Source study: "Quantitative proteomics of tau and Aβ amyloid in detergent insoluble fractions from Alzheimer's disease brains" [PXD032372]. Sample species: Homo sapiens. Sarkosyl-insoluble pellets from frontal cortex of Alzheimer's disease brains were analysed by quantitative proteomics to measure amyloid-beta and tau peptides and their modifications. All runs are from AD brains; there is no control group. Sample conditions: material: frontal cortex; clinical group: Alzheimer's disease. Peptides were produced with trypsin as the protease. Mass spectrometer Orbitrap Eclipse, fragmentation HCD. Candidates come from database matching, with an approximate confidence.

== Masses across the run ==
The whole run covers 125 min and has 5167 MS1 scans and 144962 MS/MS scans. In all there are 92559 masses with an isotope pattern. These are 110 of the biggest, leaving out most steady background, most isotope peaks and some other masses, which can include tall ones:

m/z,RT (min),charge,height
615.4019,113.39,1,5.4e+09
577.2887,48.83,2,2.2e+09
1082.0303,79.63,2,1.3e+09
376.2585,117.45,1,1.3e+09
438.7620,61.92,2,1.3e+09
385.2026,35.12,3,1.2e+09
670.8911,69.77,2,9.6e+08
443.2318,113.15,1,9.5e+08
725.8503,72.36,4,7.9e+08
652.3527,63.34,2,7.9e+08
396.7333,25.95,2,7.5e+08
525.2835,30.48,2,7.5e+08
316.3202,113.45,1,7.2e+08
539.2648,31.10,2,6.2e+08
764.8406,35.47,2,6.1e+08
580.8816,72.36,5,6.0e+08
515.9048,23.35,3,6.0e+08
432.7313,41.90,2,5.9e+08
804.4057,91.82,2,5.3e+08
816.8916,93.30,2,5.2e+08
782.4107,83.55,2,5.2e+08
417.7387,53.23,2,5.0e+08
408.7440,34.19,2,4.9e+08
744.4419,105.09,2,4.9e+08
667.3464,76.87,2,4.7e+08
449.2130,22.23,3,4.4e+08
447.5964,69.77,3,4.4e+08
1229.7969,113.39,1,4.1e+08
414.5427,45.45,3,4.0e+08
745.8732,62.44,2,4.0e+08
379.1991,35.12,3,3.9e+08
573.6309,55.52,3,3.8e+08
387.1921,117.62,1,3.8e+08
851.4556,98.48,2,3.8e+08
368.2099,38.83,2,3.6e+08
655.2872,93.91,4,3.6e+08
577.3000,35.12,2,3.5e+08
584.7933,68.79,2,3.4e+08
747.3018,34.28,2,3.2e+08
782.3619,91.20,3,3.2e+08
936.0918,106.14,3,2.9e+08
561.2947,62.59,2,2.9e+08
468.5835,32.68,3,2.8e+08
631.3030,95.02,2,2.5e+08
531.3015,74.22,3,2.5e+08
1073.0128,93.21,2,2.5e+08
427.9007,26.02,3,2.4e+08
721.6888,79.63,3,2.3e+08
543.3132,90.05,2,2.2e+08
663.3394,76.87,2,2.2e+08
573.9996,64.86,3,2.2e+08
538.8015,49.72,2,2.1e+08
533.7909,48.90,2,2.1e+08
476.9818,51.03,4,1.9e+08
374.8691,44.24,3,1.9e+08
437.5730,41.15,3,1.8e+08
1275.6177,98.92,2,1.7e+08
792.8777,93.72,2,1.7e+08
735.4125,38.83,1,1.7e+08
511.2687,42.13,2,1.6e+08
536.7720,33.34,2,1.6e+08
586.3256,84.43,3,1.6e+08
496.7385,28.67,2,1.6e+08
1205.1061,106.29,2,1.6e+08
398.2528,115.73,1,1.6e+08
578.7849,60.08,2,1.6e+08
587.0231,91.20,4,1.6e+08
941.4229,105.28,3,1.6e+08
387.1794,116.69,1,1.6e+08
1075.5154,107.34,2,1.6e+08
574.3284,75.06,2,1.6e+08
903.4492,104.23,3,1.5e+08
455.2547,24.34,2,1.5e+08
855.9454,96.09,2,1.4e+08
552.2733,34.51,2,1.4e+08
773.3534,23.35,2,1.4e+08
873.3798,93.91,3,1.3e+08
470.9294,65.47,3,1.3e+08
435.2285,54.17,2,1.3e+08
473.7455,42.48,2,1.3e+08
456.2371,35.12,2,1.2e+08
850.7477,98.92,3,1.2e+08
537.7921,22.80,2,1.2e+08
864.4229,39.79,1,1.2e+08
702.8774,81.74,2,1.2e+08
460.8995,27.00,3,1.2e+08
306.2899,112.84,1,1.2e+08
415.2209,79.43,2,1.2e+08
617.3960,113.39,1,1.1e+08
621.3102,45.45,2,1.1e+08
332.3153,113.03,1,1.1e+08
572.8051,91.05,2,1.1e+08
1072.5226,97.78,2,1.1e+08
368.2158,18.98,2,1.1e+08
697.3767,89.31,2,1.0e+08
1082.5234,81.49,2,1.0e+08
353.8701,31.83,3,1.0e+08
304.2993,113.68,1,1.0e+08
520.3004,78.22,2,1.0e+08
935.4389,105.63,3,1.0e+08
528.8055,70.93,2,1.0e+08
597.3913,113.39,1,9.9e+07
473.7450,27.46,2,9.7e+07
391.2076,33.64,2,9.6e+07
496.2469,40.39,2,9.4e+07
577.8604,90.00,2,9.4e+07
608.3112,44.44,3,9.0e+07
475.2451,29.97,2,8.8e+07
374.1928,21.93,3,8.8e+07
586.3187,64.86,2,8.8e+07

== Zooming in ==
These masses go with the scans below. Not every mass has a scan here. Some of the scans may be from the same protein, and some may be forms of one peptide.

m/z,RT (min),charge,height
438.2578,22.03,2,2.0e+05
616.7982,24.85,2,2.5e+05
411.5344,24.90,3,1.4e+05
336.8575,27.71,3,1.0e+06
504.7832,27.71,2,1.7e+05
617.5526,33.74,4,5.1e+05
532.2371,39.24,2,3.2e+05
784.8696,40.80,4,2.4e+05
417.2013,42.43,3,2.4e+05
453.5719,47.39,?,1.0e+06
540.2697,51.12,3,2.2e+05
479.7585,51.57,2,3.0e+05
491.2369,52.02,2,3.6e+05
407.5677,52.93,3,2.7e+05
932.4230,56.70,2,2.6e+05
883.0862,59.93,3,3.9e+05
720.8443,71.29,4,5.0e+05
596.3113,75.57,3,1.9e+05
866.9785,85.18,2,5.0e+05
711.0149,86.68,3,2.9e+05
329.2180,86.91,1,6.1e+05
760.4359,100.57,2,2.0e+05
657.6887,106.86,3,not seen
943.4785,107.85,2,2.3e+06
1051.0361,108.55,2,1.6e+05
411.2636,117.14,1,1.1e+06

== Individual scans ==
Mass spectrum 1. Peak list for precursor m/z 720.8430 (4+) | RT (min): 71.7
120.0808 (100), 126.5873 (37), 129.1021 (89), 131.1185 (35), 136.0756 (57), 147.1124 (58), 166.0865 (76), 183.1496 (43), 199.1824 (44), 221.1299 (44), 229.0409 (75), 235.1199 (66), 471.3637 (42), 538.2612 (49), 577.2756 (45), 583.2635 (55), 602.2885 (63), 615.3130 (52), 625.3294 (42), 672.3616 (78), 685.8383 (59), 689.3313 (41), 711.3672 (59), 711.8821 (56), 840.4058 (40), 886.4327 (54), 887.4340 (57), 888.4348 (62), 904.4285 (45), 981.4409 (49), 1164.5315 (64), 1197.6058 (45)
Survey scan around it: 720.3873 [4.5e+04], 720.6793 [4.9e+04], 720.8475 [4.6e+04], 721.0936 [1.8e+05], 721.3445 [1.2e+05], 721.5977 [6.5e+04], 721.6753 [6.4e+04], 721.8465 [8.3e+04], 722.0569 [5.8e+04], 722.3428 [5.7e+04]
Possible identities: no peptide assigned

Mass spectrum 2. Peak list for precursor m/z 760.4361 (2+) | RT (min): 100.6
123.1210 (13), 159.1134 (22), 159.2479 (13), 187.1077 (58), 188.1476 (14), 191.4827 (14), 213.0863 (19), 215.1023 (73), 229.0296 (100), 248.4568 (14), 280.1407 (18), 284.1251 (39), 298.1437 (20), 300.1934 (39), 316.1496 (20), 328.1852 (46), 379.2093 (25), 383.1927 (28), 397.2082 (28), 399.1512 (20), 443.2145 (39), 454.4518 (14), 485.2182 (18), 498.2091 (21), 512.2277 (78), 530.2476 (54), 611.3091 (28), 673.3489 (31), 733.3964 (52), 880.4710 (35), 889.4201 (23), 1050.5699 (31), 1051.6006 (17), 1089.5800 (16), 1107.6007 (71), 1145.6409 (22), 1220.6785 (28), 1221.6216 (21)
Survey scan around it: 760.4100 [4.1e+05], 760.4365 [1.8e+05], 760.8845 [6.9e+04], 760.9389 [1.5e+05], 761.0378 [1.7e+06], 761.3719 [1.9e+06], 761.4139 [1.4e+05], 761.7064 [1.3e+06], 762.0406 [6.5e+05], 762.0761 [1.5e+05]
Possible identities:
  SVIIGGLFPGIQYR [0.90]
From: Roundabout homolog 2 (ROBO2, Q9HCK4)
Assignments: 733.3964 is y6 | 880.4710 is y7 | 1050.5699 is y9 | 1107.6007 is y10 | 1220.6785 is y11 | 187.1077 is b2 | 300.1934 is b3 | 159.1134 is a2
Further peaks fit a co-eluting peptide: AAHVFFTDSC[Carbamidomethyl]PDALFNELVK (3+), giving 280.1407 is b3 | 379.2093 is b4 | 673.3489 is b6 | 889.4201 is b8

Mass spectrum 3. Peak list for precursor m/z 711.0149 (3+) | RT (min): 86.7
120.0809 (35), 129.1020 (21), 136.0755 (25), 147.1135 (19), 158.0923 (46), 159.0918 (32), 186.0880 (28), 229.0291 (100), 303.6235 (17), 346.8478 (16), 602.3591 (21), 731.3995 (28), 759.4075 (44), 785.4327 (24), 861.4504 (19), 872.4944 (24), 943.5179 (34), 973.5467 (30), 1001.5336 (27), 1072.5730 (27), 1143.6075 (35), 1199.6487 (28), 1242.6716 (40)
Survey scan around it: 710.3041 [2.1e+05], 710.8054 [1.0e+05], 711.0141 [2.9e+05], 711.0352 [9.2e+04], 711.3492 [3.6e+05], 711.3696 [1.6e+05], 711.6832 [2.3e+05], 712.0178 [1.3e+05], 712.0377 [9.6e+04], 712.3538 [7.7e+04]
Possible identities:
  NADDVSTWVAAEIVTSHTSK [0.90]
From: Kinase non-catalytic C-lobe domain-containing protein 1 (KNDC1, Q76NI1)
Assignments: 147.1135 is y1 | 759.4075 is y7 | 872.4944 is y8 | 1001.5336 is y9 | 1072.5730 is y10 | 1143.6075 is y11 | 1242.6716 is y12 | 186.0880 is b2 | 129.1020 is y1-H2O | 159.0918 is y3-H2O^2 | 158.0923 is a2

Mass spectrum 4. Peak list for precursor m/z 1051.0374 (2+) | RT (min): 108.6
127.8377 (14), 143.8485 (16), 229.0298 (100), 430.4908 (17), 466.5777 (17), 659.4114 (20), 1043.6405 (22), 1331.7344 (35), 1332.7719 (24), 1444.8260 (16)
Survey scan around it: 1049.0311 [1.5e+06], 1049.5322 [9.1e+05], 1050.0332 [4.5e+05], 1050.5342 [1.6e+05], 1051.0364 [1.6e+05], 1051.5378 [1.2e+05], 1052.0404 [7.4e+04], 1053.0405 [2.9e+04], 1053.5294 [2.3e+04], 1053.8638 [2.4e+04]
Possible identities:
  SDAGYYIC[Carbamidomethyl]QALTVAGSILAK [0.60]
  something else [0.40]
From: Roundabout homolog 2 (ROBO2, Q9HCK4), if the peptide is right
Assignments: 659.4114 is y7 | 1043.6405 is y11 | 1331.7344 is y13 | 1444.8260 is y14

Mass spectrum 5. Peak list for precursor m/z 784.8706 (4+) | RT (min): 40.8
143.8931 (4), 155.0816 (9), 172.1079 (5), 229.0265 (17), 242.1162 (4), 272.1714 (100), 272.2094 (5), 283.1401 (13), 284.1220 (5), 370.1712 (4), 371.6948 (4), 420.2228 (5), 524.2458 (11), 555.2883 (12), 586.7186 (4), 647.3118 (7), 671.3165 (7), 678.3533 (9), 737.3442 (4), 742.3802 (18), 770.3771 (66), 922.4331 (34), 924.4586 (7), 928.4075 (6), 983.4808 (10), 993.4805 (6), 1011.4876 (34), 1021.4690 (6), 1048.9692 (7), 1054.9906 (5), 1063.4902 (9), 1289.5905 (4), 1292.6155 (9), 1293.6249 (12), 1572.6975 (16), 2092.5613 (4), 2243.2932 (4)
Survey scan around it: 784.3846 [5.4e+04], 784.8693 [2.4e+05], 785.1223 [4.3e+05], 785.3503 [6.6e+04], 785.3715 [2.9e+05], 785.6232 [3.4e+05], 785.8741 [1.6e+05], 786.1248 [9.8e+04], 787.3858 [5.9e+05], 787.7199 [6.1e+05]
Possible identities:
  STDRGPGVPGSPGQPETSHPSQGPAEAPADPR [0.90]
From: Kinase non-catalytic C-lobe domain-containing protein 1 (KNDC1, Q76NI1)
Assignments: 272.1714 is y2 | 555.2883 is y5 | 1292.6155 is y13 | 922.4331 is y18^2 | 1063.4902 is y21^2 | 983.4808 is y30^3 | 671.3165 is b7 | 770.3771 is b8 | 924.4586 is b10 | 1011.4876 is b11 | 1293.6249 is b14 | 647.3118 is b14^2 | 370.1712 is y3-NH3 | 737.3442 is y7-H2O | 1054.9906 is y21-NH3^2 | 993.4805 is b11-H2O | 742.3802 is a8 | 155.0816 is internal GP | 283.1401 is internal PGQ | 284.1220 is internal PAD | 524.2458 is internal PGSPGQ

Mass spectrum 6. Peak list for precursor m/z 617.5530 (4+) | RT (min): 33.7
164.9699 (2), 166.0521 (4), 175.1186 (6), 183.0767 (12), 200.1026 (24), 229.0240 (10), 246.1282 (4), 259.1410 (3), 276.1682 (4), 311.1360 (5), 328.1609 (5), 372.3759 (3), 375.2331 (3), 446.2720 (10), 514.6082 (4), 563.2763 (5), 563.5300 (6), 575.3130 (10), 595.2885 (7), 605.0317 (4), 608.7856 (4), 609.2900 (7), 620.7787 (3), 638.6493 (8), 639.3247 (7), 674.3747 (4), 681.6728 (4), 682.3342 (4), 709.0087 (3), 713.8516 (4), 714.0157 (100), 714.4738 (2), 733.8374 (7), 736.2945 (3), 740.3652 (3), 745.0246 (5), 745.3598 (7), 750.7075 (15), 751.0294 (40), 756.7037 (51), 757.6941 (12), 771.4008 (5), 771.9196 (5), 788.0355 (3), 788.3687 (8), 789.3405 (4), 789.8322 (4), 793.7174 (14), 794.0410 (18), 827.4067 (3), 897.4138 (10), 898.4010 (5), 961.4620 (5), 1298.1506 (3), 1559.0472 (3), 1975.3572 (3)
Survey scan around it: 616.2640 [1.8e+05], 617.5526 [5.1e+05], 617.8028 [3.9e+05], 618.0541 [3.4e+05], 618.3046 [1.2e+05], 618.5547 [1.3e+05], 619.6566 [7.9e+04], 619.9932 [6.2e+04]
Possible identities:
  AQQPEAGEDRRPAGGASDVEAVTR [0.90]
From: Kinase non-catalytic C-lobe domain-containing protein 1 (KNDC1, Q76NI1)
Assignments: 175.1186 is y1 | 276.1682 is y2 | 375.2331 is y3 | 446.2720 is y4 | 575.3130 is y5 | 674.3747 is y6 | 771.4008 is y15^2 | 514.6082 is y15^3 | 638.6493 is y19^3 | 681.6728 is y20^3 | 714.0157 is y21^3 | 756.7037 is y22^3 | 200.1026 is b2 | 328.1609 is b3 | 897.4138 is b18^2 | 259.1410 is y2-NH3 | 183.0767 is b2-NH3 | 311.1360 is b3-NH3

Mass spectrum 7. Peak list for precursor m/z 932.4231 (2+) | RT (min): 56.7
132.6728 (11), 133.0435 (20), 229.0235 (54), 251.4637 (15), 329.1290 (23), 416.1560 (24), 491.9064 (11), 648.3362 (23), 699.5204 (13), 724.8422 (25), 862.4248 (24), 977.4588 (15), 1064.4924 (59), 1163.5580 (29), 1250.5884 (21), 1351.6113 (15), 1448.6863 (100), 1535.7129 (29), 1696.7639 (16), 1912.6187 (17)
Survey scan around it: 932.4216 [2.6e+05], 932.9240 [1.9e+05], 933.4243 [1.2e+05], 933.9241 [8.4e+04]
Possible identities:
  APC[Carbamidomethyl]SPTSVSDVDSDALSR [0.99]
From: Kinase non-catalytic C-lobe domain-containing protein 1 (KNDC1, Q76NI1)
Assignments: 648.3362 is y6 | 862.4248 is y8 | 977.4588 is y9 | 1064.4924 is y10 | 1163.5580 is y11 | 1250.5884 is y12 | 1351.6113 is y13 | 1448.6863 is y14 | 724.8422 is y14^2 | 1535.7129 is y15 | 329.1290 is b3 | 416.1560 is b4 | 133.0435 is immonium C(cam)

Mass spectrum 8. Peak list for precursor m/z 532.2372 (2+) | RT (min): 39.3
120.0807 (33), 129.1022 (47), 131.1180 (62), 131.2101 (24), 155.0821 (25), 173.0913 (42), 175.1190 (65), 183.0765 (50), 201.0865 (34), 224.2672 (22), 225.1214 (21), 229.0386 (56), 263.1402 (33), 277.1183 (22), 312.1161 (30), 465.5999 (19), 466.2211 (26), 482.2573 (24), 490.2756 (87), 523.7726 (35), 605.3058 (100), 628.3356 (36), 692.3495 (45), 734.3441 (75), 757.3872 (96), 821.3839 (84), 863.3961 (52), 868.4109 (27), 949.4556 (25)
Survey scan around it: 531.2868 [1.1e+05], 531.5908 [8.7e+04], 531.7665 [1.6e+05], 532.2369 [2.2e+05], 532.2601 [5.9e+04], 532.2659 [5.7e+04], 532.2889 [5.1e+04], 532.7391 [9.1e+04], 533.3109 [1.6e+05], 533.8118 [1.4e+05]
Possible identities:
  EAEEDARPF [0.99]
From: Kinase non-catalytic C-lobe domain-containing protein 1 (KNDC1, Q76NI1)
Assignments: 263.1402 is y2 | 490.2756 is y4 | 605.3058 is y5 | 734.3441 is y6 | 863.3961 is y7 | 201.0865 is b2 | 183.0765 is b2-H2O | 312.1161 is b3-H2O | 173.0913 is a2 | 120.0807 is immonium F

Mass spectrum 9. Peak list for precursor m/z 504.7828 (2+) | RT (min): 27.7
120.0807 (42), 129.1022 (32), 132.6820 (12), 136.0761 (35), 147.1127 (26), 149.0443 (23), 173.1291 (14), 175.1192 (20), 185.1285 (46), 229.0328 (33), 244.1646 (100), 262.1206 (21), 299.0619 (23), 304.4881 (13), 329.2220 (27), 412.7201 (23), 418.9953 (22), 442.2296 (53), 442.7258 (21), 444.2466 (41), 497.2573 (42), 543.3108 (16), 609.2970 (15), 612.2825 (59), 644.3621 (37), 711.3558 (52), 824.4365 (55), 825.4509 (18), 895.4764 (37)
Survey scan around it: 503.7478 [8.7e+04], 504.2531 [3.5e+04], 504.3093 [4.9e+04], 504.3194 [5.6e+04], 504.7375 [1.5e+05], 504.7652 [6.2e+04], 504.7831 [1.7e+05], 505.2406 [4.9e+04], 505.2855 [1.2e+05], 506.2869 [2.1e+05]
Possible identities:
  IALVDQHGR [0.99]
From: Malonate--CoA ligase ACSF3, mitochondrial (ACSF3, Q4G176)
Assignments: 175.1192 is y1 | 497.2573 is y4 | 612.2825 is y5 | 711.3558 is y6 | 824.4365 is y7 | 412.7201 is y7^2 | 895.4764 is y8 | 185.1285 is b2

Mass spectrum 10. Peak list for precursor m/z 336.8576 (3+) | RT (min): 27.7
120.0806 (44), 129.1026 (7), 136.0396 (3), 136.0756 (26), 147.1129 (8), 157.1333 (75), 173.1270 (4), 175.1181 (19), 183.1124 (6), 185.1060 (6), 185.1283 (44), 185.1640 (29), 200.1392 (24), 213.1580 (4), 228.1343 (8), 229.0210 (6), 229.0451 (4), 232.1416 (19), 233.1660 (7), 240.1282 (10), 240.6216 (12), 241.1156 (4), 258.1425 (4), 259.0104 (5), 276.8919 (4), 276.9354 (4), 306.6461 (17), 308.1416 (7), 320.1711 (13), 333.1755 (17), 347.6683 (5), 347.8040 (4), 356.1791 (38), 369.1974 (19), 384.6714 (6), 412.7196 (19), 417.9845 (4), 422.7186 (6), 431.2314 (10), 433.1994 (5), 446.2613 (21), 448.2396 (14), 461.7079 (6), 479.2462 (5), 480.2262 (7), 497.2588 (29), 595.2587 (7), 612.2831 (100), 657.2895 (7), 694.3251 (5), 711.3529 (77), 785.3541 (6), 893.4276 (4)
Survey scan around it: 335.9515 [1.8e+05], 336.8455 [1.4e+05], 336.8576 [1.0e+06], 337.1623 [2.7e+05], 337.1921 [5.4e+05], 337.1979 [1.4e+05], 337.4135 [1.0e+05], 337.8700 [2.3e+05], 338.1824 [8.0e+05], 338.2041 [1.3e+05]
The same neutral mass as scan 9, at another charge and at about the same time. The peaks in common include scan 9's b2, y1, y4, y5, y6 and y7^2.
Possible identities:
  IALVDQHGR [0.99]
From: Malonate--CoA ligase ACSF3, mitochondrial (ACSF3, Q4G176)
Assignments: 175.1181 is y1 | 232.1416 is y2 | 369.1974 is y3 | 185.1060 is y3^2 | 497.2588 is y4 | 612.2831 is y5 | 306.6461 is y5^2 | 711.3529 is y6 | 356.1791 is y6^2 | 412.7196 is y7^2 | 448.2396 is y8^2 | 185.1283 is b2 | 479.2462 is y4-H2O | 480.2262 is y4-NH3 | 240.6216 is y4-NH3^2 | 595.2587 is y5-NH3 | 694.3251 is y6-NH3 | 347.6683 is y6-NH3^2 | 157.1333 is a2 | 185.1640 is internal LV-CO | 213.1580 is internal LV

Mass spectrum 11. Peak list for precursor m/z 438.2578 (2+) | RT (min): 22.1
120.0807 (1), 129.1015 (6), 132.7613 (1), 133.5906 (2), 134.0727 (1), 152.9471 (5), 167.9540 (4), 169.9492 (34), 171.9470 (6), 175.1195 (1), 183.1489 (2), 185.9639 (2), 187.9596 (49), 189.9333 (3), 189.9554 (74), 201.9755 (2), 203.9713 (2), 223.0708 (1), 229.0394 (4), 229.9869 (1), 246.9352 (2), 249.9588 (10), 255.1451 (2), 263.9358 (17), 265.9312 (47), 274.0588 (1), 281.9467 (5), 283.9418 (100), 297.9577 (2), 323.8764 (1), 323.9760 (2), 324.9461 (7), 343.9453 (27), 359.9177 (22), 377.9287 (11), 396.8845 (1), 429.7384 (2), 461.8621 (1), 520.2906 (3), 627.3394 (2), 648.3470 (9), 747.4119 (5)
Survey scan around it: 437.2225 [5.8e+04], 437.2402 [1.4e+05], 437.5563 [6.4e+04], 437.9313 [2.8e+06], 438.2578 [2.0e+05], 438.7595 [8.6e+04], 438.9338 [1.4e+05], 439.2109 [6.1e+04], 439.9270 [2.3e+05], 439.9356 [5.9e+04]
Possible identities:
  KVQTFPR [0.90]
From: Kinase non-catalytic C-lobe domain-containing protein 1 (KNDC1, Q76NI1)
Assignments: 175.1195 is y1 | 520.2906 is y4 | 648.3470 is y5 | 747.4119 is y6 | 255.1451 is y2-NH3 | 429.7384 is precursor-NH3^2 | 120.0807 is immonium F

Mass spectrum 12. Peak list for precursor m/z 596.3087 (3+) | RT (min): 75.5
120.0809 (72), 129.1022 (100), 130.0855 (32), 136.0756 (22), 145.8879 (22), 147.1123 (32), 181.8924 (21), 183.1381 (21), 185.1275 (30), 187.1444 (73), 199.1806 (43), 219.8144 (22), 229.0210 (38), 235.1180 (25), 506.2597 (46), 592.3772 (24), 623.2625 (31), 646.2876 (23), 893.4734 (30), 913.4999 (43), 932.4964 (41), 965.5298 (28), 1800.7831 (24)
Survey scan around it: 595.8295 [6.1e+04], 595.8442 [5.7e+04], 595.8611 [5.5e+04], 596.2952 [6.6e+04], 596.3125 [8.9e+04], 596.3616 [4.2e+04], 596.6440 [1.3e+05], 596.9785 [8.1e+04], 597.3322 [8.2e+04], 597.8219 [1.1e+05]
Possible identities: unassigned

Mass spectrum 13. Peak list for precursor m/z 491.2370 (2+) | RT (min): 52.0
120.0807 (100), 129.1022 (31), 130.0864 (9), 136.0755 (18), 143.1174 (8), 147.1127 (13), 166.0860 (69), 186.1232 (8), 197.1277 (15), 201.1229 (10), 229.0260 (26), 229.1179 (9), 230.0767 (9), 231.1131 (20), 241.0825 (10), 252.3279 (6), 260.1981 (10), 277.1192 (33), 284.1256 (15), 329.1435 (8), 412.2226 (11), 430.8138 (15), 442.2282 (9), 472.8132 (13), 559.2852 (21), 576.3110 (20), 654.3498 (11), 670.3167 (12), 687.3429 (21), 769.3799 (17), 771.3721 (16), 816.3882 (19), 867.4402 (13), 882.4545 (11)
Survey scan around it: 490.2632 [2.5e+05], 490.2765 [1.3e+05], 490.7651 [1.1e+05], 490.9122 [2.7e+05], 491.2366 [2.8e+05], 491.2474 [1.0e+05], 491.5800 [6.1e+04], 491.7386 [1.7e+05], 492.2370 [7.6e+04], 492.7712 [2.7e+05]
Possible identities:
  KGPEFQEF [0.98]
From: Rap1 GTPase-activating protein 1 (RAP1GAP, P47736)
Assignments: 166.0860 is y1 | 186.1232 is b2 | 412.2226 is b4 | 559.2852 is b5 | 687.3429 is b6 | 816.3882 is b7 | 277.1192 is y2-H2O | 670.3167 is b6-NH3 | 284.1256 is internal GPE | 120.0807 is immonium F

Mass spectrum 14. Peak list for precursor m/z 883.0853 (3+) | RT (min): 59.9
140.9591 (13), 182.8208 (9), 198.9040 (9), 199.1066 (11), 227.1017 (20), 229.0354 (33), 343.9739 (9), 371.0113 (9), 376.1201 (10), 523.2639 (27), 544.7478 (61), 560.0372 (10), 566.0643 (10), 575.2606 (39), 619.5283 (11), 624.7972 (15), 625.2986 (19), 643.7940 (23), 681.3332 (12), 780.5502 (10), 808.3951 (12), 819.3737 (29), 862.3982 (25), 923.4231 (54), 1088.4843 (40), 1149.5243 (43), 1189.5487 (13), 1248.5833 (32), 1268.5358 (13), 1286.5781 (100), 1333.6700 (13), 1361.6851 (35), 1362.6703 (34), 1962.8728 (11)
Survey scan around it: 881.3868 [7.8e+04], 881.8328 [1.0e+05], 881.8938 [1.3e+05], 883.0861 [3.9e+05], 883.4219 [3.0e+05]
Possible identities:
  RPPGDPSTDPEVLPTPEGPESETSR [0.90]
From: Kinase non-catalytic C-lobe domain-containing protein 1 (KNDC1, Q76NI1)
Assignments: 862.3982 is y8 | 1088.4843 is y10 | 544.7478 is y10^2 | 1189.5487 is y11 | 1286.5781 is y12 | 643.7940 is y12^2 | 523.2639 is b5 | 808.3951 is b8 | 923.4231 is b9 | 1149.5243 is b11 | 575.2606 is b11^2 | 1248.5833 is b12 | 624.7972 is b12^2 | 1361.6851 is b13 | 681.3332 is b13^2 | 1333.6700 is a13 | 199.1066 is internal PT | 227.1017 is internal PE | 625.2986 is b12^2 M+1

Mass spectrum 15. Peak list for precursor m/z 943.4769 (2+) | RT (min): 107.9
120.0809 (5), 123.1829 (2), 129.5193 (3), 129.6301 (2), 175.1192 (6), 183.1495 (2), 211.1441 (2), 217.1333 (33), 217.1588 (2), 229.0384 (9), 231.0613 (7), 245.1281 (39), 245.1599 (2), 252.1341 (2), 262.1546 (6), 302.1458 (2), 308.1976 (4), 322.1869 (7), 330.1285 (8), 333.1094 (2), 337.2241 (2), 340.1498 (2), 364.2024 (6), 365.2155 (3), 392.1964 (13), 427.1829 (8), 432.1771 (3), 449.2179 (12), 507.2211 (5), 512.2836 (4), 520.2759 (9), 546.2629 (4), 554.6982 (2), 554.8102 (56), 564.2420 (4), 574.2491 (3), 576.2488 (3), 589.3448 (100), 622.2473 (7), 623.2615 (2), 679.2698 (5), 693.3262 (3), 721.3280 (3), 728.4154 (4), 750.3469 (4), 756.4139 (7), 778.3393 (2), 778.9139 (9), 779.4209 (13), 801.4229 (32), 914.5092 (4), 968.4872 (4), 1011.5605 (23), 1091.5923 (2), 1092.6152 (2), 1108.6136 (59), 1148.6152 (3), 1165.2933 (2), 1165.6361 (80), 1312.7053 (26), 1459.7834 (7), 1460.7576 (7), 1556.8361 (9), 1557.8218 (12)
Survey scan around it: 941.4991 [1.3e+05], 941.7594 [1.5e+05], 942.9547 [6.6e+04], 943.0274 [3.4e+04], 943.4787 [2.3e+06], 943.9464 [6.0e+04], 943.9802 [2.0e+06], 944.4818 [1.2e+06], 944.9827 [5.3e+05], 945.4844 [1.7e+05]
Possible identities:
  DDVPFFGPPLPDPAVFR [0.99]
From: Rap1 GTPase-activating protein 1 (RAP1GAP, P47736)
Assignments: 175.1192 is y1 | 322.1869 is y2 | 589.3448 is y5 | 801.4229 is y7 | 914.5092 is y8 | 1011.5605 is y9 | 1108.6136 is y10 | 554.8102 is y10^2 | 1165.6361 is y11 | 1312.7053 is y12 | 1459.7834 is y13 | 1556.8361 is y14 | 778.9139 is y14^2 | 231.0613 is b2 | 330.1285 is b3 | 427.1829 is b4 | 574.2491 is b5 | 778.3393 is b7 | 1091.5923 is y10-NH3 | 1148.6152 is y11-NH3 | 750.3469 is a7 | 183.1495 is internal PL-CO | 211.1441 is internal PL | 217.1333 is internal PF-CO | 245.1281 is internal PF | 252.1341 is internal GPP | 308.1976 is internal PPL | 365.2155 is internal GPPL | 392.1964 is internal PFF | 449.2179 is internal PFFG | 520.2759 is internal PPLPD | 120.0809 is immonium F | 779.4209 is y14^2 M+1

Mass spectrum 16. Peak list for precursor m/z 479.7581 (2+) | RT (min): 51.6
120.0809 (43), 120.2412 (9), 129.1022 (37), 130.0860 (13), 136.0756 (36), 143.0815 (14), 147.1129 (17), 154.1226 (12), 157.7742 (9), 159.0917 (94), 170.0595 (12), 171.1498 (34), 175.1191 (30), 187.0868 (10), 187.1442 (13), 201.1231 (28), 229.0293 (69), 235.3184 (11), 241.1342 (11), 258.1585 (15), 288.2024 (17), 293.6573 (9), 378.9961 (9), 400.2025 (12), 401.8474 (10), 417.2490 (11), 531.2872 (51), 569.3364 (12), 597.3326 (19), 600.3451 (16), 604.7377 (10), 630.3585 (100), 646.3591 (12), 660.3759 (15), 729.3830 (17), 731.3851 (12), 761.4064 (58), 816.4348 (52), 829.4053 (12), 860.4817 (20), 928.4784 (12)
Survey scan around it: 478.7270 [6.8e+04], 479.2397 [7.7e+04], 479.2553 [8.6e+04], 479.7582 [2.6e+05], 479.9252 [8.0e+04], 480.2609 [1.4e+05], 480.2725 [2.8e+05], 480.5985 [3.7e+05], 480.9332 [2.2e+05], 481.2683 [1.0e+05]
Possible identities:
  AAWVNEIR [0.99]
From: Guanine nucleotide exchange factor DBS (MCF2L, O15068)
Assignments: 175.1191 is y1 | 288.2024 is y2 | 417.2490 is y3 | 531.2872 is y4 | 630.3585 is y5 | 816.4348 is y6 | 143.0815 is b2 | 400.2025 is y6-NH3^2 | 159.0917 is immonium W

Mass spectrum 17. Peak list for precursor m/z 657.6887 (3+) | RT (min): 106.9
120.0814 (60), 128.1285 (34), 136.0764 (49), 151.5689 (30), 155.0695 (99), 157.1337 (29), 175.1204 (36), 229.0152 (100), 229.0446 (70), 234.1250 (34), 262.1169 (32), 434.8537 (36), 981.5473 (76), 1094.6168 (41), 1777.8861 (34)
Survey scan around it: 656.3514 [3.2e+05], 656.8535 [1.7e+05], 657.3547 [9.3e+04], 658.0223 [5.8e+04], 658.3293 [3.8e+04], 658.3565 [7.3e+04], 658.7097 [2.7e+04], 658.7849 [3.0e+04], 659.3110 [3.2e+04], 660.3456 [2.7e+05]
Possible identities:
  NFATAMQILSGLEHLAVR [0.60]
  something else [0.40]
From: Kinase non-catalytic C-lobe domain-containing protein 1 (KNDC1, Q76NI1), if the peptide is right
Assignments: 175.1204 is y1 | 981.5473 is y9 | 1094.6168 is y10 | 262.1169 is b2 | 234.1250 is a2 | 120.0814 is immonium F

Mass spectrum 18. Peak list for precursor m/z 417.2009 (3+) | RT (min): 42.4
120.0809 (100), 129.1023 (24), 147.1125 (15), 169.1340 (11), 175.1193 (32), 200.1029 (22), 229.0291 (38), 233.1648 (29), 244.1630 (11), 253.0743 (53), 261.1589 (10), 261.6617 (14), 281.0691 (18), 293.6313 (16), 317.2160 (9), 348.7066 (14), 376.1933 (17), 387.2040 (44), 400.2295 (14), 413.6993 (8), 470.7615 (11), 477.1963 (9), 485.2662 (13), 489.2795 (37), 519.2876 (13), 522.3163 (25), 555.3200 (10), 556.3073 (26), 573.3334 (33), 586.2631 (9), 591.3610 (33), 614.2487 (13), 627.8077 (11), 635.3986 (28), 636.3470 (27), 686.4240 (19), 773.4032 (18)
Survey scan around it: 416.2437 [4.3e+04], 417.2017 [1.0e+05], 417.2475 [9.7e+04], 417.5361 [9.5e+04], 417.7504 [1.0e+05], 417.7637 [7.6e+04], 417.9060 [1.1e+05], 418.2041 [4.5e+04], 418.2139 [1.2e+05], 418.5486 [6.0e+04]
Possible identities:
  C[Pyro-carbamidomethyl]HPVHFLNSR [0.75]
  something else [0.25]
From: Kinase non-catalytic C-lobe domain-containing protein 1 (KNDC1, Q76NI1), if the peptide is right
Assignments: 175.1193 is y1 | 376.1933 is y3 | 489.2795 is y4 | 636.3470 is y5 | 773.4032 is y6 | 387.2040 is y6^2 | 485.2662 is y8^2 | 281.0691 is b2 | 477.1963 is b4 | 614.2487 is b5 | 253.0743 is a2 | 233.1648 is internal FL-CO | 261.1589 is internal FL | 120.0809 is immonium F

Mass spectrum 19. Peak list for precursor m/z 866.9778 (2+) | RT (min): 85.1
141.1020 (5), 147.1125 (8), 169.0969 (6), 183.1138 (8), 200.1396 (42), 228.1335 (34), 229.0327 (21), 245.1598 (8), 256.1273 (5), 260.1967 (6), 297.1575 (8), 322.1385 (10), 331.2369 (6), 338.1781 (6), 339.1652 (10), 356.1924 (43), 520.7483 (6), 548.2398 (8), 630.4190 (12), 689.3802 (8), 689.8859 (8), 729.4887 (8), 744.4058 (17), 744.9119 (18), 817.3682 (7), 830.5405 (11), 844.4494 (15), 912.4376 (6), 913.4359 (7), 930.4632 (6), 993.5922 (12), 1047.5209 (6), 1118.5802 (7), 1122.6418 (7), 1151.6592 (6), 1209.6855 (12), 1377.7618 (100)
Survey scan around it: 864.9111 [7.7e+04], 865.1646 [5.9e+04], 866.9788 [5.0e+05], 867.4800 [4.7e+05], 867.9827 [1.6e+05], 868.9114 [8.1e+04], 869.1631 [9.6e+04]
Possible identities:
  NLQPASEYTVSLVAIK [0.99]
From: Fibronectin (FN1, P02751)
Assignments: 147.1125 is y1 | 260.1967 is y2 | 331.2369 is y3 | 630.4190 is y6 | 729.4887 is y7 | 830.5405 is y8 | 993.5922 is y9 | 1122.6418 is y10 | 1209.6855 is y11 | 1377.7618 is y13 | 689.3802 is y13^2 | 228.1335 is b2 | 356.1924 is b3 | 744.4058 is y14-H2O^2 | 744.9119 is y14-NH3^2 | 338.1781 is b3-H2O | 339.1652 is b3-NH3 | 200.1396 is a2 | 141.1020 is internal PA-CO | 169.0969 is internal PA | 256.1273 is internal PAS | 297.1575 is internal QPA | 689.8859 is y13^2 M+1

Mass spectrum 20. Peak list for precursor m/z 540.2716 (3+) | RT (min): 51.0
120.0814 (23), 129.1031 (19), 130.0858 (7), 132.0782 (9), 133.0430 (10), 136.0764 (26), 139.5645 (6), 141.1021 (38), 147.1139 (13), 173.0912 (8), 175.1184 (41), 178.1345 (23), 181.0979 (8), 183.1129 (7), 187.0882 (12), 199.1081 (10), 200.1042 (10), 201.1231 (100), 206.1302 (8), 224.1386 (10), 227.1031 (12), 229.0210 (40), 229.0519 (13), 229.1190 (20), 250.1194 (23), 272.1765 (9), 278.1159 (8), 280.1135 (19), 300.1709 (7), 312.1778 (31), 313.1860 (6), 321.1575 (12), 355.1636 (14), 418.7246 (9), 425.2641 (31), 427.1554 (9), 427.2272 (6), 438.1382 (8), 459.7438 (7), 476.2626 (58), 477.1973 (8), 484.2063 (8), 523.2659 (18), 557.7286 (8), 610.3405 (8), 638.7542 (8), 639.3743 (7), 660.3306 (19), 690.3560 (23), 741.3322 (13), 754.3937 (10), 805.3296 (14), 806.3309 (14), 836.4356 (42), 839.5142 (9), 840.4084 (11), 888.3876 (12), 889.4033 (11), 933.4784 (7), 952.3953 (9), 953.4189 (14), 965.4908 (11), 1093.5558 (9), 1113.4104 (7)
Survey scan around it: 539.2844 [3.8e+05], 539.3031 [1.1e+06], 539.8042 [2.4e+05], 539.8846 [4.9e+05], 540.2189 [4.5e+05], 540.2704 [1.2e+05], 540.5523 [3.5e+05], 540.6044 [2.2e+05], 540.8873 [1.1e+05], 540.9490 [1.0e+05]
Possible identities:
  LWPEQEPEHQLGR [0.98]
From: Kinase non-catalytic C-lobe domain-containing protein 1 (KNDC1, Q76NI1)
Assignments: 175.1184 is y1 | 610.3405 is y5 | 836.4356 is y7 | 418.7246 is y7^2 | 965.4908 is y8 | 1093.5558 is y9 | 660.3306 is y11^2 | 300.1709 is b2 | 272.1765 is a2

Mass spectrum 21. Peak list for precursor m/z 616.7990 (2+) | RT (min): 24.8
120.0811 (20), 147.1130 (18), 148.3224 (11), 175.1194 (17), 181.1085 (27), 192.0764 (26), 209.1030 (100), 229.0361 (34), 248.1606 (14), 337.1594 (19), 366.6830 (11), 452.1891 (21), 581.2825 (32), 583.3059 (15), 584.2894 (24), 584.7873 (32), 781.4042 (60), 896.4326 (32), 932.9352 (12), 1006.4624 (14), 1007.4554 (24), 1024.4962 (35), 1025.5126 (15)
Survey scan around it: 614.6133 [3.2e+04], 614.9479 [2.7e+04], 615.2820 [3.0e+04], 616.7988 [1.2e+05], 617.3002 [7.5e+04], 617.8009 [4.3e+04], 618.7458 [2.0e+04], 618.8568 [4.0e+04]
Possible identities:
  AHQDPTSTFTK [0.99]
From: Kinase non-catalytic C-lobe domain-containing protein 1 (KNDC1, Q76NI1)
Assignments: 147.1130 is y1 | 248.1606 is y2 | 583.3059 is y5 | 781.4042 is y7 | 896.4326 is y8 | 1024.4962 is y9 | 581.2825 is y10^2 | 209.1030 is b2 | 337.1594 is b3 | 452.1891 is b4 | 1007.4554 is y9-NH3 | 181.1085 is a2 | 120.0811 is immonium F

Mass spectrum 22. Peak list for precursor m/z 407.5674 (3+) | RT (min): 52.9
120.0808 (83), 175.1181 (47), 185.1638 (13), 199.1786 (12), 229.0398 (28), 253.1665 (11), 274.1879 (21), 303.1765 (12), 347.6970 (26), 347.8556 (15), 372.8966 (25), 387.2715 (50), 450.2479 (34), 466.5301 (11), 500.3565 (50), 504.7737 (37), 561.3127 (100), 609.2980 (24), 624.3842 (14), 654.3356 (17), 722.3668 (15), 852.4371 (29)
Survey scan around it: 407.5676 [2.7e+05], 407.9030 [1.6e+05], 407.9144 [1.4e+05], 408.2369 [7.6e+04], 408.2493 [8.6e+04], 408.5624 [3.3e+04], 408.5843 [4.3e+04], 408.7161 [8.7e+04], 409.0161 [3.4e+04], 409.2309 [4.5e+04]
Possible identities:
  VLRPTGFFQR [0.99]
From: Guanine nucleotide exchange factor DBS (MCF2L, O15068)
Assignments: 175.1181 is y1 | 303.1765 is y2 | 450.2479 is y3 | 654.3356 is y5 | 852.4371 is y7 | 504.7737 is y8^2 | 561.3127 is y9^2 | 624.3842 is b6 | 185.1638 is a2 | 120.0808 is immonium F

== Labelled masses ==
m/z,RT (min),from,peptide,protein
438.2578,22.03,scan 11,KVQTFPR,KNDC1
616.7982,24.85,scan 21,AHQDPTSTFTK,KNDC1
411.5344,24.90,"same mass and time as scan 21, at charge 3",AHQDPTSTFTK,KNDC1
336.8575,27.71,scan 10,IALVDQHGR,ACSF3
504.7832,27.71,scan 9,IALVDQHGR,ACSF3
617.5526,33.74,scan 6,AQQPEAGEDRRPAGGASDVEAVTR,KNDC1
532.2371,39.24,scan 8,EAEEDARPF,KNDC1
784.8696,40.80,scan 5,STDRGPGVPGSPGQPETSHPSQGPAEAPADPR,KNDC1
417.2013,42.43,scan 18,C[Pyro-carbamidomethyl]HPVHFLNSR (uncertain),"KNDC1, if the peptide is right"
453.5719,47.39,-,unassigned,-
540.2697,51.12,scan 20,LWPEQEPEHQLGR,KNDC1
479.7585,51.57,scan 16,AAWVNEIR,MCF2L
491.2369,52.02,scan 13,KGPEFQEF,RAP1GAP
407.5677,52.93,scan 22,VLRPTGFFQR,MCF2L
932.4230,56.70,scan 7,APC[Carbamidomethyl]SPTSVSDVDSDALSR,KNDC1
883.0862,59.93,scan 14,RPPGDPSTDPEVLPTPEGPESETSR,KNDC1
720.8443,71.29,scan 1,unassigned,-
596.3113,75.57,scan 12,unassigned,-
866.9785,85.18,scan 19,NLQPASEYTVSLVAIK,FN1
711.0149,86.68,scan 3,NADDVSTWVAAEIVTSHTSK,KNDC1
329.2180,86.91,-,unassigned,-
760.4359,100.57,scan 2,SVIIGGLFPGIQYR,ROBO2
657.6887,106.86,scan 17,NFATAMQILSGLEHLAVR (uncertain),"KNDC1, if the peptide is right"
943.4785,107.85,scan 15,DDVPFFGPPLPDPAVFR,RAP1GAP
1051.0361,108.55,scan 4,SDAGYYIC[Carbamidomethyl]QALTVAGSILAK (uncertain),"ROBO2, if the peptide is right"
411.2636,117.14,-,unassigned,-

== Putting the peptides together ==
- Scans 3, 5, 6, 7, 8, 11, 14, 20 and 21: 9 peptides of Kinase non-catalytic C-lobe domain-containing protein 1 (KNDC1, Q76NI1). These scans cover residues 228-252, 304-310, 363-375, 382-413, 1010-1027, 1045-1068, 1304-1314, 1389-1397 and 1540-1559 of its 1749 residues. Scans 17 and 18 may belong here too.
- Scans 13 and 15: 2 peptides of Rap1 GTPase-activating protein 1 (RAP1GAP, P47736). These scans cover residues 340-364 of its 663 residues.
- Scans 16 and 22: 2 peptides of Guanine nucleotide exchange factor DBS (MCF2L, O15068). These scans cover residues 165-174 and 934-941 of its 1137 residues.